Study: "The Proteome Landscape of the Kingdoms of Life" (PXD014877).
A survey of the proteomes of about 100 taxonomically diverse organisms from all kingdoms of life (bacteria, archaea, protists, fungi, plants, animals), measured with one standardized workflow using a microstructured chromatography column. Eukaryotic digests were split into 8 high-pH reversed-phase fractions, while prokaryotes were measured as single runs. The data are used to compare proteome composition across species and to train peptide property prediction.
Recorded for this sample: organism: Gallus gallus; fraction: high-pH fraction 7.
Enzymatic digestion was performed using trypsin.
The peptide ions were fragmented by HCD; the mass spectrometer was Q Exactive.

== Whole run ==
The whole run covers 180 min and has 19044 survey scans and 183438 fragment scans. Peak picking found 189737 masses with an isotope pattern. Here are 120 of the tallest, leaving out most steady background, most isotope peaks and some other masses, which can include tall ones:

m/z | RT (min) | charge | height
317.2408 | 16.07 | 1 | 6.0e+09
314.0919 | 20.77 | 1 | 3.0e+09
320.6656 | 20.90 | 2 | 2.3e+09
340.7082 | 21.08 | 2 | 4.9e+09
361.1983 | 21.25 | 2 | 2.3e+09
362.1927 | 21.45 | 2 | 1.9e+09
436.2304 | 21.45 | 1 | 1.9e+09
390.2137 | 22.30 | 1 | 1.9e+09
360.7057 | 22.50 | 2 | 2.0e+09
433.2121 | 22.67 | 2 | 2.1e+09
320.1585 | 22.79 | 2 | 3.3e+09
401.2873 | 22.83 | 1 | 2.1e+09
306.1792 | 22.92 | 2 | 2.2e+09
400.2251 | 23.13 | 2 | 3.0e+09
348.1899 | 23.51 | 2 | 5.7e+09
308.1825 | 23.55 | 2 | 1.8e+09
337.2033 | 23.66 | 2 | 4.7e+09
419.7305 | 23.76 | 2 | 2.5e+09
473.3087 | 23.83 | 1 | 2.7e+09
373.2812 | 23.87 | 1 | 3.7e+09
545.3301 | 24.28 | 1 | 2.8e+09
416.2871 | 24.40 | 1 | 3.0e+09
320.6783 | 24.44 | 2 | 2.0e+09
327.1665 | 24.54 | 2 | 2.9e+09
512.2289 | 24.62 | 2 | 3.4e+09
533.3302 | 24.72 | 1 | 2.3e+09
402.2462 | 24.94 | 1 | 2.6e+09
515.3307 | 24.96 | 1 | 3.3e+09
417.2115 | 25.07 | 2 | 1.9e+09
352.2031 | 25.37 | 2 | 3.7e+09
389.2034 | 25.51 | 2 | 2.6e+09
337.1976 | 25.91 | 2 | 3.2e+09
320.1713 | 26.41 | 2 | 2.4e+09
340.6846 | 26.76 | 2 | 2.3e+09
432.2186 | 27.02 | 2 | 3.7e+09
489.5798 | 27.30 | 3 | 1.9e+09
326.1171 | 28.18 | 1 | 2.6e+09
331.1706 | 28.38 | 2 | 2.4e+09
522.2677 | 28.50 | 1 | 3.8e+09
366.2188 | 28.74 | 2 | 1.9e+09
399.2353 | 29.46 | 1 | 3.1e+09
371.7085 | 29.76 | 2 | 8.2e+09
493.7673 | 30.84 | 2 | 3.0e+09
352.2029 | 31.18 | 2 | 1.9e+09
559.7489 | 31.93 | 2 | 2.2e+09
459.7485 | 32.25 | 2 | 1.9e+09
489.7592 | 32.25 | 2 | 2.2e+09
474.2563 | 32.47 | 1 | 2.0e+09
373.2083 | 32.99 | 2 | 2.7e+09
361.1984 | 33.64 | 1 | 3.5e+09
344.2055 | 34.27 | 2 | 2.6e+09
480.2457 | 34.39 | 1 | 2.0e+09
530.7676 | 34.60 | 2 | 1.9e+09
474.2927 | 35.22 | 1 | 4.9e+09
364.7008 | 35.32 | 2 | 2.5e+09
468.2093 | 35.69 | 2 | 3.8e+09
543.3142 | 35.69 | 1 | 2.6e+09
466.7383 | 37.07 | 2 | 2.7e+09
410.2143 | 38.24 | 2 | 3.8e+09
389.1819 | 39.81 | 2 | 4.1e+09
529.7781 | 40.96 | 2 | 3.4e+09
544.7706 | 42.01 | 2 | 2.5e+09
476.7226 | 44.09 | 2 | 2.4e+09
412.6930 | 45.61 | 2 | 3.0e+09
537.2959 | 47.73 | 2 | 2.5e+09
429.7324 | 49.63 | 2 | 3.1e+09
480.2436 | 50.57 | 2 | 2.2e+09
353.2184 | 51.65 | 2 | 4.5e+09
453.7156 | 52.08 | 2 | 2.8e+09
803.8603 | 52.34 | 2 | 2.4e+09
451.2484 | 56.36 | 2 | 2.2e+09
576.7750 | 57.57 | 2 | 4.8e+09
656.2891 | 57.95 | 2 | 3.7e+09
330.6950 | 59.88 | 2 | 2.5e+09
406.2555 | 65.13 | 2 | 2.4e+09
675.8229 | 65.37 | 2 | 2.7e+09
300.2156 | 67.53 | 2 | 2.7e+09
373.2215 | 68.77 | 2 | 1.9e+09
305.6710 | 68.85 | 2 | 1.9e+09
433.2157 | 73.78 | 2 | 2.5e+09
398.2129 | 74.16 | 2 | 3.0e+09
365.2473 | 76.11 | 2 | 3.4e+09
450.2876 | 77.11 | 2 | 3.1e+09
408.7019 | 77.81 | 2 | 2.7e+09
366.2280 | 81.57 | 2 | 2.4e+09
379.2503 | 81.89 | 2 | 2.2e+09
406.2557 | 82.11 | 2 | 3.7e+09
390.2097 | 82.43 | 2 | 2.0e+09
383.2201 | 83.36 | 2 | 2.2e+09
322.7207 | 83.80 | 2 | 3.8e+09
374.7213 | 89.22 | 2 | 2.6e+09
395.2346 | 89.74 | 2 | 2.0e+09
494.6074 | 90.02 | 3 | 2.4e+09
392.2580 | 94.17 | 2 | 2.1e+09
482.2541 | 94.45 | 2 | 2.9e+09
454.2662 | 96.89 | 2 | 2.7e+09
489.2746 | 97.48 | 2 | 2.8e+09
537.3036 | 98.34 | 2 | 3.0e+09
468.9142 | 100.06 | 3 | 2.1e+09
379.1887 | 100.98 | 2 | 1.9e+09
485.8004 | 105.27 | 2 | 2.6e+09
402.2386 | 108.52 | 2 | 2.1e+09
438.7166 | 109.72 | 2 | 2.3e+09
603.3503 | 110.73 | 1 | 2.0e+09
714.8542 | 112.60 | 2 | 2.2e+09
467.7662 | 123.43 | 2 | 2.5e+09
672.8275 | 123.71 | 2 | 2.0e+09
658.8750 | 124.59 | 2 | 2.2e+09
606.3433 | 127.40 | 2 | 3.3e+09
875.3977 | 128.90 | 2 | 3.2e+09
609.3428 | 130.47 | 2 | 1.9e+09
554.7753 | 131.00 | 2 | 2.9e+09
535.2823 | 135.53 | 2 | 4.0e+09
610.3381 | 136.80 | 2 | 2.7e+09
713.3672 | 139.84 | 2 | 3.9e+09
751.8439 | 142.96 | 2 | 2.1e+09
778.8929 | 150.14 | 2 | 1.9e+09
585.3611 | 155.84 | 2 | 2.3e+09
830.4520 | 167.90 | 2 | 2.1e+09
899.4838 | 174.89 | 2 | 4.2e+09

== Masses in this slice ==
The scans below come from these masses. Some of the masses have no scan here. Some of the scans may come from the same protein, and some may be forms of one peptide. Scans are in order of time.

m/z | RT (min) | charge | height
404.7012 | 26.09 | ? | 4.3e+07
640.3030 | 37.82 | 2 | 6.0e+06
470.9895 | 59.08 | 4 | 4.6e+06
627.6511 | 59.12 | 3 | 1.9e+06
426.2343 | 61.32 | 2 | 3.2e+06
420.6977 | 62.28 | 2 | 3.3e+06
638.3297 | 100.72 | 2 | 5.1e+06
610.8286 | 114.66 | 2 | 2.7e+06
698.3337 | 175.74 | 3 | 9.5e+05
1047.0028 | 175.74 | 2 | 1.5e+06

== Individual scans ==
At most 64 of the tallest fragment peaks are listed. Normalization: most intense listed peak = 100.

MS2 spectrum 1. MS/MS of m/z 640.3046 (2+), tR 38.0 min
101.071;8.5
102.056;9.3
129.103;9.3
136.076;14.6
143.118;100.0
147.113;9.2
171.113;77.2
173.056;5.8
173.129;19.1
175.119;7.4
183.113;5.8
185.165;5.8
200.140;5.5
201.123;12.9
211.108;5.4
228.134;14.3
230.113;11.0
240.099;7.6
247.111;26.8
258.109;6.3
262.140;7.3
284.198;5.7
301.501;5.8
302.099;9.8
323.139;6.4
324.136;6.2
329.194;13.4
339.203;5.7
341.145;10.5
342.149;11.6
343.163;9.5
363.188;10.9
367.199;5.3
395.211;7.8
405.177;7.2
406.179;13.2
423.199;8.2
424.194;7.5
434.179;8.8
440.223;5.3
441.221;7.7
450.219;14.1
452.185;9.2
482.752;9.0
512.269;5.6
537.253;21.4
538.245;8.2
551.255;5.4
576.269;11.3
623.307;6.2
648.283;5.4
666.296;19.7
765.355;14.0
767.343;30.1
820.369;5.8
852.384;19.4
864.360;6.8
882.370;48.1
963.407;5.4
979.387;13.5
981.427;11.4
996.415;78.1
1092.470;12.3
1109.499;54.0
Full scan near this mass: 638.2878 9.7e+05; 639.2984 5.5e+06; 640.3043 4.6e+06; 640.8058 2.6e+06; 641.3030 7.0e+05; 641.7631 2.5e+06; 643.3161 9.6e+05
Ion assignments: 147.11 = y1 +K, 262.14 = y2 +D, 363.19 = y3 +T, 450.22 = y4 +S, 537.25 = y5 +S, 666.30 = y6 +E, 767.34 = y7 +T, 882.37 = y8 +D, 996.42 = y9 +N, 1109.50 = y10 +L, 171.11 = b2 +AV, 284.20 = b3 +L, 129.10 = y1-H2O, 648.28 = y6-H2O, 864.36 = y8-H2O, 979.39 = y9-NH3, 1092.47 = y10-NH3, 143.12 = a2, 200.14 = int(LN-CO), 228.13 = int(LN), 343.16 = int(LND), 102.06 = E immonium
Possible peptides:
* AVLNDTESSTDK 99%
From: WD repeat domain 62 (WDR62, A0A8V0ZDR0)

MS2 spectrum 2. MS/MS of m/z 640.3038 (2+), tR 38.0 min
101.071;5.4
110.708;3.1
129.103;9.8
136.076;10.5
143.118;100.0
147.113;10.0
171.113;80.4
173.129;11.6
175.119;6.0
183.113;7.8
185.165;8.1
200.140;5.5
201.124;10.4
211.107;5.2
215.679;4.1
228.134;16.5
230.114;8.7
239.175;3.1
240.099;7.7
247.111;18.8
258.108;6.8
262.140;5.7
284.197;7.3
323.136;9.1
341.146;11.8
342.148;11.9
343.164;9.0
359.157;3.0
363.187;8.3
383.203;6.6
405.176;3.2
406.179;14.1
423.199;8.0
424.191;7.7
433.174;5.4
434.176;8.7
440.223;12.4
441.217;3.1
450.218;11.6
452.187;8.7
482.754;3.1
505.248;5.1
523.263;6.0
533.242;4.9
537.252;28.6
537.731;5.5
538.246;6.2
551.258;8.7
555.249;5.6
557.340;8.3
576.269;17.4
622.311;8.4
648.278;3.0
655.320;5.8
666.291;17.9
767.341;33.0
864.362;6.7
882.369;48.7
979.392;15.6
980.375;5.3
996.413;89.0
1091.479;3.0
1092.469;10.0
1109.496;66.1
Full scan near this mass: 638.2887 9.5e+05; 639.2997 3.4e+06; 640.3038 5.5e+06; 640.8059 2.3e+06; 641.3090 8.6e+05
Same precursor as scan 1 and at about the same time. Recurring here: that scan's y3, y4, y5, y6, y7, y8, y9 and y10.
Ion assignments: 147.11 = y1 +K, 262.14 = y2 +D, 363.19 = y3 +T, 450.22 = y4 +S, 537.25 = y5 +S, 666.29 = y6 +E, 767.34 = y7 +T, 882.37 = y8 +D, 996.41 = y9 +N, 1109.50 = y10 +L, 555.25 = y10++, 171.11 = b2 +AV, 284.20 = b3 +L, 129.10 = y1-H2O, 648.28 = y6-H2O, 864.36 = y8-H2O, 433.17 = y8-NH3++, 979.39 = y9-NH3, 1091.48 = y10-H2O, 1092.47 = y10-NH3, 143.12 = a2, 200.14 = int(LN-CO), 228.13 = int(LN), 343.16 = int(LND)
Possible peptides:
* AVLNDTESSTDK 99%
From: WD repeat domain 62 (WDR62, A0A8V0ZDR0)

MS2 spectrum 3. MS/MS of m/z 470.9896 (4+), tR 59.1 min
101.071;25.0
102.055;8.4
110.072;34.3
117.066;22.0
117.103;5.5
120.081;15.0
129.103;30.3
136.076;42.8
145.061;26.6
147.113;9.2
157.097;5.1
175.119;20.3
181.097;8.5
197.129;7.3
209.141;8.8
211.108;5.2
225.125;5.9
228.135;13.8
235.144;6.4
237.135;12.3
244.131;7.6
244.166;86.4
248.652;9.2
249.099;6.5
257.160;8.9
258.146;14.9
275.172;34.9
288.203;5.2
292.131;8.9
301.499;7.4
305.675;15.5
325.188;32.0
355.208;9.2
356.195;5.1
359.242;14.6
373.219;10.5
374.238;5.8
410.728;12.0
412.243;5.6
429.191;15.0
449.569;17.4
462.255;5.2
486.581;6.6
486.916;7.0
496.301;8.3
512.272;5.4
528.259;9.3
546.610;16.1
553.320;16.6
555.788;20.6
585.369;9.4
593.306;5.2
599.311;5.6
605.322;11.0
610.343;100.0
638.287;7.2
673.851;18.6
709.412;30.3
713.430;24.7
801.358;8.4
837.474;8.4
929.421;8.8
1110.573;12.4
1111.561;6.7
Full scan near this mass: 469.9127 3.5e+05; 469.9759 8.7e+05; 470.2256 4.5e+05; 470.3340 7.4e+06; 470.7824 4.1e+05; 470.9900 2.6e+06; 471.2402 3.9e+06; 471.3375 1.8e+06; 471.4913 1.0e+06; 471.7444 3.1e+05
Ion assignments: 175.12 = y1 +R, 288.20 = y2 +I, 359.24 = y3 +A, 496.30 = y4 +H, 248.65 = y4++, 553.32 = y5 +G, 610.34 = y6 +G, 305.68 = y6++, 709.41 = y7 +V, 355.21 = y7++, 837.47 = y8 +Q, 512.27 = y10++ +GE, 1110.57 = y11 +S, 555.79 = y11++, 605.32 = y12++ +V, 673.85 = y13++ +H, 449.57 = y13+++, 546.61 = y15+++ +YQ, 145.06 = b2 +SG, 244.13 = b3 +V, 410.73 = y8-NH3++, 117.07 = a2, 129.10 = int(GV-CO), 157.10 = int(GV), 209.14 = int(HV-CO), 228.14 = int(QV), 237.14 = int(HV), 292.13 = int(YQ), 429.19 = int(YQH), 528.26 = int(VYQH), 101.07 = Q immonium, 102.06 = E immonium, 110.07 = H immonium, 136.08 = Y immonium
Possible peptides:
* SGVYQHVSGEQVGGHAIR 99%
From: Cathepsin B (CTSB, P43233)

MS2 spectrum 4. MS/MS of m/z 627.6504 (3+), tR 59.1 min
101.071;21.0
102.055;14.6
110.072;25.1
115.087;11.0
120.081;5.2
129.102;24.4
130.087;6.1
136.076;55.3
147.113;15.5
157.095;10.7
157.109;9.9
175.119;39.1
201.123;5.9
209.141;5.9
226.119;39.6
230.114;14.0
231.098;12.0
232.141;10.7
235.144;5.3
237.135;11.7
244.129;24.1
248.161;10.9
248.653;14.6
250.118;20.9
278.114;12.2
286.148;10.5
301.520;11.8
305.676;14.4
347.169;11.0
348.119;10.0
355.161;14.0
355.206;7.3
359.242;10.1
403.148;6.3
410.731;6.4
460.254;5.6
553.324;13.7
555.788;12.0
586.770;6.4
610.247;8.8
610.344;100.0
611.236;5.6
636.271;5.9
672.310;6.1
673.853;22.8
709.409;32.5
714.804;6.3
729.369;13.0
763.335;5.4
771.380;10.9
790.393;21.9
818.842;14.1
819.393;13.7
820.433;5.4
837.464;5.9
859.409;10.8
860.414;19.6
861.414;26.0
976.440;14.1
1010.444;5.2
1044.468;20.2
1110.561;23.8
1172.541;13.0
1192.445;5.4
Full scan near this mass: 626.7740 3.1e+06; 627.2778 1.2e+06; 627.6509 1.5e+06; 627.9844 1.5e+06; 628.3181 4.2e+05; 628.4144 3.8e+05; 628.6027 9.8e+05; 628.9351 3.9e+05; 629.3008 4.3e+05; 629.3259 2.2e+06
Same neutral mass as scan 3, in a different charge state and at about the same time. Shared peaks include scan 3's y6, y6++, y7, y7++, y8, y11, y11++ and y13++.
Ion assignments: 175.12 = y1 +R, 359.24 = y3 +AI, 248.65 = y4++ +H, 553.32 = y5 +G, 610.34 = y6 +G, 305.68 = y6++, 709.41 = y7 +V, 355.21 = y7++, 837.46 = y8 +Q, 1110.56 = y11 +SGE, 555.79 = y11++, 673.85 = y13++ +HV, 244.13 = b3 +SGV, 672.31 = b6 +YQH, 771.38 = b7 +V, 1044.47 = b10 +SGE, 1172.54 = b11 +Q, 586.77 = b11++, 157.11 = y1-H2O, 820.43 = y8-NH3, 410.73 = y8-NH3++, 729.37 = y14-NH3++, 226.12 = b3-H2O, 209.14 = int(HV-CO), 237.14 = int(HV), 101.07 = Q immonium, 102.06 = E immonium, 110.07 = H immonium, 136.08 = Y immonium
Possible peptides:
* SGVYQHVSGEQVGGHAIR 99%
From: Cathepsin B (CTSB, P43233)

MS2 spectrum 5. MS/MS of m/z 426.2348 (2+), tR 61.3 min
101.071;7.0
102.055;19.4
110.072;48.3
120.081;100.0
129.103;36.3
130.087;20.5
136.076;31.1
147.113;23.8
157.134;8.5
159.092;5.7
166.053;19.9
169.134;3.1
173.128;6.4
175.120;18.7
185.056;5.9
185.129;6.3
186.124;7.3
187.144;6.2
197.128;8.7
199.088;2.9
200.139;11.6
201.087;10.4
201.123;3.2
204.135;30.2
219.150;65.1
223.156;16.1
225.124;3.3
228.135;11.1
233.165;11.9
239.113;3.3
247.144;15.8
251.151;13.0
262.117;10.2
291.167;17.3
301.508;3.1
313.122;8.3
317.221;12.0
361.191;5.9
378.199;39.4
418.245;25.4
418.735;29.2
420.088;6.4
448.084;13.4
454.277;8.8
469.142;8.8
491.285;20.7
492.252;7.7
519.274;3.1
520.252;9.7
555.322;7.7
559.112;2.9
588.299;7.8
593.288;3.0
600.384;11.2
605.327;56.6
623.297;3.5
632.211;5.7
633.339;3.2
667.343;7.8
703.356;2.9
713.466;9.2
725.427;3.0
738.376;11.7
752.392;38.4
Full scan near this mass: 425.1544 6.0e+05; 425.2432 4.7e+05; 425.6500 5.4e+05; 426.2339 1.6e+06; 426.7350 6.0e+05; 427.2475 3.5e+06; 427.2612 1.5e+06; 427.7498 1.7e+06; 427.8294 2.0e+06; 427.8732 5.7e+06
Ion assignments: 147.11 = y1 +K, 204.14 = y2 +G, 291.17 = y3 +S, 378.20 = y4 +S, 491.29 = y5 +I, 605.33 = y6 +N, 752.39 = y7 +F, 247.14 = b2 +VF, 361.19 = b3 +N, 129.10 = y1-H2O, 130.09 = y1-NH3, 186.12 = y2-H2O, 588.30 = y6-NH3, 219.15 = a2, 173.13 = int(IS-CO), 200.14 = int(NI-CO), 201.12 = int(IS), 228.14 = int(NI), 120.08 = F immonium
Possible peptides:
* VFNISSGK 99%
From: WD repeat domain 62 (WDR62, A0A8V0ZDR0)

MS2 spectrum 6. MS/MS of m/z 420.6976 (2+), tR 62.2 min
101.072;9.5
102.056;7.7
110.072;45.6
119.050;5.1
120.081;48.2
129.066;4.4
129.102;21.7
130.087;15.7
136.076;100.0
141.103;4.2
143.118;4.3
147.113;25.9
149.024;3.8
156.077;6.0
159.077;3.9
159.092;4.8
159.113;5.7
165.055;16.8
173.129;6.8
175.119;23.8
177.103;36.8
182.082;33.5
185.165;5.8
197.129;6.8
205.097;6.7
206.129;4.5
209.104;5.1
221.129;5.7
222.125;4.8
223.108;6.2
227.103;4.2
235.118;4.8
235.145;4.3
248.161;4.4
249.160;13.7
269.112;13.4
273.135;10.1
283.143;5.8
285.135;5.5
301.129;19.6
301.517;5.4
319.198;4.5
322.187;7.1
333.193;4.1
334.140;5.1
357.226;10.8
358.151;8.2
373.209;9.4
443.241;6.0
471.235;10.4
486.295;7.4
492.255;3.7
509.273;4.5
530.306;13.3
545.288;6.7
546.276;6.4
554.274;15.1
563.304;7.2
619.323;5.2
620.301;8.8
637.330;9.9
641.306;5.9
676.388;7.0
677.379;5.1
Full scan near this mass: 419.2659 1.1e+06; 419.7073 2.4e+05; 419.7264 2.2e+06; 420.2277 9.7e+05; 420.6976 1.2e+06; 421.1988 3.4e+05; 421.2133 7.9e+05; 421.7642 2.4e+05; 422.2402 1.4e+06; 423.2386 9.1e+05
Ion assignments: 182.08 = y1 +Y, 269.11 = y2 +S, 301.13 = b2 +HY, 358.15 = b3 +G, 471.24 = b4 +I, 554.27 = b5-H2O, 641.31 = b6-H2O, 273.14 = a2, 443.24 = a4, 110.07 = H immonium, 136.08 = Y immonium
Possible peptides:
* HYGITSY 95%
From: Cathepsin B (CTSB, P43233)

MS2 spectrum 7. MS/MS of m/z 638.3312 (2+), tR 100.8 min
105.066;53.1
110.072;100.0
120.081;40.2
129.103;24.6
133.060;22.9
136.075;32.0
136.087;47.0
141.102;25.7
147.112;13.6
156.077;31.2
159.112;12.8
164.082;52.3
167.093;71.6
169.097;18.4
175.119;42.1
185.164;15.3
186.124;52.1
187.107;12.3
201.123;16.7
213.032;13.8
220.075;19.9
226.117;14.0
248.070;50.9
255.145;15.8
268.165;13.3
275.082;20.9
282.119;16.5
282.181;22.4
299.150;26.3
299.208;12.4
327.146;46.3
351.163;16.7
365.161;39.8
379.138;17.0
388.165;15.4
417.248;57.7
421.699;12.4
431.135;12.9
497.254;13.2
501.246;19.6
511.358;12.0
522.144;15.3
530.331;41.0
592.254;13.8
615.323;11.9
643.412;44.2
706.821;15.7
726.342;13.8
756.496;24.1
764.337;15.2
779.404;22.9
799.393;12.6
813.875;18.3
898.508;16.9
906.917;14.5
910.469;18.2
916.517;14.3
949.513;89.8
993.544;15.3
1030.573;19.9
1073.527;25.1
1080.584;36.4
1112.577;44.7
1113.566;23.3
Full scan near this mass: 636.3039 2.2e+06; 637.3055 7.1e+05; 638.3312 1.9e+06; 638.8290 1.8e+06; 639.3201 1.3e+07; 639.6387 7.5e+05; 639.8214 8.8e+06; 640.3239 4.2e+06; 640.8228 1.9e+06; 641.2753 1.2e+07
Ion assignments: none made
Possible peptides: not identified

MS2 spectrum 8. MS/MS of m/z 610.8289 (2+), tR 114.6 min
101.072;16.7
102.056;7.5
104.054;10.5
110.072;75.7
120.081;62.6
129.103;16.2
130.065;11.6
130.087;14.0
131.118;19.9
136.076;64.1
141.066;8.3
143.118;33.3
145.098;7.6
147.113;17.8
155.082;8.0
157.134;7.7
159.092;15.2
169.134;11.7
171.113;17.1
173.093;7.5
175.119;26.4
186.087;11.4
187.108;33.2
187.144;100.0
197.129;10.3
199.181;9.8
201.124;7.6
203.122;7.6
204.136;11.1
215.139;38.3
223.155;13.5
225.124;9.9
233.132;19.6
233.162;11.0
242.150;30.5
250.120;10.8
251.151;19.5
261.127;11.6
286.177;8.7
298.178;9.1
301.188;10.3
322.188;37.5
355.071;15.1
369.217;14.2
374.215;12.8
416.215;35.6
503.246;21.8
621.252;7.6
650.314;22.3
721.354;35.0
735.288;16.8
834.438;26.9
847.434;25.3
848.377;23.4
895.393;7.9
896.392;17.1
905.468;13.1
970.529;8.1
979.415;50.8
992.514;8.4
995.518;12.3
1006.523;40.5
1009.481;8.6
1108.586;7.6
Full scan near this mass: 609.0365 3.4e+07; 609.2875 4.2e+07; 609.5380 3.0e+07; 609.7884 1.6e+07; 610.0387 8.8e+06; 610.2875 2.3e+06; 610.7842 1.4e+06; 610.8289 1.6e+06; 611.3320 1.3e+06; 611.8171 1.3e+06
Ion assignments: 147.11 = y1 +K, 204.14 = y2 +G, 416.22 = y4 +PD, 503.25 = y5 +S, 650.31 = y6 +F, 721.35 = y7 +A, 834.44 = y8 +L, 905.47 = y9 +A, 1006.52 = y10 +T, 215.14 = b2 +TI, 129.10 = y1-H2O, 130.09 = y1-NH3, 187.11 = y2-NH3, 197.13 = b2-H2O, 298.18 = b3-H2O, 369.22 = b4-H2O, 187.14 = a2, 286.18 = int(ITA), 120.08 = F immonium
Possible peptides:
* TITALAFSPDGK 99%
From: WD repeat domain 62 (WDR62, A0A8V0ZDR0)

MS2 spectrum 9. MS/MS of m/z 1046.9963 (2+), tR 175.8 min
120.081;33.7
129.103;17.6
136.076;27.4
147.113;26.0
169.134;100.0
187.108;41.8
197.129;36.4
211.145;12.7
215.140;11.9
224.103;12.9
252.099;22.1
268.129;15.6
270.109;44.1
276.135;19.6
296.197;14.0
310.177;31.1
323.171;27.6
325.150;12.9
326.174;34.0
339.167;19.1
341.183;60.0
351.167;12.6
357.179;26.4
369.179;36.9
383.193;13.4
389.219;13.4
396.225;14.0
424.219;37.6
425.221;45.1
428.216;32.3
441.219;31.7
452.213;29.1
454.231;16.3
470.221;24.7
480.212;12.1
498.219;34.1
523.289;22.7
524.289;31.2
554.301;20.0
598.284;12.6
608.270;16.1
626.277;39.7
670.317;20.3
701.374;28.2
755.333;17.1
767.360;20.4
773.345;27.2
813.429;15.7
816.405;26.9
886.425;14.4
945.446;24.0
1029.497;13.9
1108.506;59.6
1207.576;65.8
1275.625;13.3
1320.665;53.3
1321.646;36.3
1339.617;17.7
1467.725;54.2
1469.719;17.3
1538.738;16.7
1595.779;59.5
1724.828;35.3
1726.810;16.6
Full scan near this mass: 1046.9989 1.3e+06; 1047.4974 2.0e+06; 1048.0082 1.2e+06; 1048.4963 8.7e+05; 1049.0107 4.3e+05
Ion assignments: 147.11 = y1 +K, 310.18 = y2 +Y, 441.22 = y3 +M, 554.30 = y4 +L, 701.37 = y5 +F, 816.41 = y6 +D, 945.45 = y7 +E, 1108.51 = y8 +Y, 1207.58 = y9 +V, 1320.67 = y10 +I, 1467.73 = y11 +F, 1538.74 = y12 +A, 1595.78 = y13 +G, 1724.83 = y14 +E, 270.11 = b3 +N[+0.9840]GP, 369.18 = b4 +V, 498.22 = b5 +E, 626.28 = b7 +GA, 773.35 = b8 +F, 886.43 = b9 +I, 129.10 = y1-H2O, 252.10 = b3-H2O, 351.17 = b4-H2O, 480.21 = b5-H2O, 608.27 = b7-H2O, 755.33 = b8-H2O, 341.18 = a4, 598.28 = a7, 169.13 = int(PV-CO), 197.13 = int(PV), 276.14 = int(GAF), 326.17 = int(PVE), 357.18 = int(VEGA), 383.19 = int(GPVE), 389.22 = int(GAFI), 454.23 = int(PVEGA), 523.29 = int(FIVY), 120.08 = F immonium, 136.08 = Y immonium
Possible peptides:
* N[+0.9840]GPVEGAFIVYEDFLMYK 99%
From: Cathepsin B (CTSB, P43233)

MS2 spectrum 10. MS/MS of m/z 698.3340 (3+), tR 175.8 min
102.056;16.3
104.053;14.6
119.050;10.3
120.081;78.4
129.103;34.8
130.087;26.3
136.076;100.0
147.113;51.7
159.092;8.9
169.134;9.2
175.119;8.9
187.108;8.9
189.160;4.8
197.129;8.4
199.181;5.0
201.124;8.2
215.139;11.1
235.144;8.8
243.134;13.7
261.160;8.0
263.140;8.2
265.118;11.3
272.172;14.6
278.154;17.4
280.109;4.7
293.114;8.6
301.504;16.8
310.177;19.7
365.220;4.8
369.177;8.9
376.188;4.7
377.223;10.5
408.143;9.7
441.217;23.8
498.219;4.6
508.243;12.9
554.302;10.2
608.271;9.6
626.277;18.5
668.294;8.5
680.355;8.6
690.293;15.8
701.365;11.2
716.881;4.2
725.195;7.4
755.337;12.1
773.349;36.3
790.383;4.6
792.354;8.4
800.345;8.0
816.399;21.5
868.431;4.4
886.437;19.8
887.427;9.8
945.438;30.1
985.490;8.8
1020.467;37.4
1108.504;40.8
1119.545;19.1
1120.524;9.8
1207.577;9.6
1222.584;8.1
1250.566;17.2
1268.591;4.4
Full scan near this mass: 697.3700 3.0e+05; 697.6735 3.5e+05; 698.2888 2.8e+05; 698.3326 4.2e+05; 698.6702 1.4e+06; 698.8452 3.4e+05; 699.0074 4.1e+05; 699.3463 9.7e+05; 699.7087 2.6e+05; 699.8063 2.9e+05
The same neutral mass as scan 9, at another charge and at about the same time. Recurring here: that scan's y2, y3, y4, y5, y6, y7, y8 and y9.
Ion assignments: 147.11 = y1 +K, 310.18 = y2 +Y, 441.22 = y3 +M, 554.30 = y4 +L, 701.37 = y5 +F, 816.40 = y6 +D, 945.44 = y7 +E, 1108.50 = y8 +Y, 1207.58 = y9 +V, 369.18 = b4, 498.22 = b5 +E, 626.28 = b7 +GA, 773.35 = b8 +F, 886.44 = b9 +I, 985.49 = b10 +V, 129.10 = y1-H2O, 130.09 = y1-NH3, 608.27 = b7-H2O, 755.34 = b8-H2O, 868.43 = b9-H2O, 169.13 = int(PV-CO), 197.13 = int(PV), 235.14 = int(VY-CO), 261.16 = int(FI), 263.14 = int(VY), 265.12 = int(YE-CO), 293.11 = int(YE), 376.19 = int(DFL), 408.14 = int(YED), 102.06 = E immonium, 104.05 = M immonium, 120.08 = F immonium, 136.08 = Y immonium
Possible peptides:
* N[+0.9840]GPVEGAFIVYEDFLMYK 98%
From: Cathepsin B (CTSB, P43233)

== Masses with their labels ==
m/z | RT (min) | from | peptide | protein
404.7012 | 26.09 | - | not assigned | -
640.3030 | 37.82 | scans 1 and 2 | AVLNDTESSTDK | WDR62
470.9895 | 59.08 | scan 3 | SGVYQHVSGEQVGGHAIR | CTSB
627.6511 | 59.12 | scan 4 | SGVYQHVSGEQVGGHAIR | CTSB
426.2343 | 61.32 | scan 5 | VFNISSGK | WDR62
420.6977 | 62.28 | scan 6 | HYGITSY | CTSB
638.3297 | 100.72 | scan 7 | not assigned | -
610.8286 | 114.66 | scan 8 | TITALAFSPDGK | WDR62
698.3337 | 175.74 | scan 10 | N[+0.9840]GPVEGAFIVYEDFLMYK | CTSB
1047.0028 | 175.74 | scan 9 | N[+0.9840]GPVEGAFIVYEDFLMYK | CTSB

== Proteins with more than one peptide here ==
- Scans 1, 2, 5 and 8: 3 peptides of WD repeat domain 62 (WDR62, A0A8V0ZDR0). These scans cover residues 93-104, 646-653 and 1541-1552 of its 1638 residues.
- Scans 3, 4, 6, 9 and 10: 3 peptides of Cathepsin B (CTSB, P43233). These scans cover residues 225-231 and 247-282 of its 340 residues.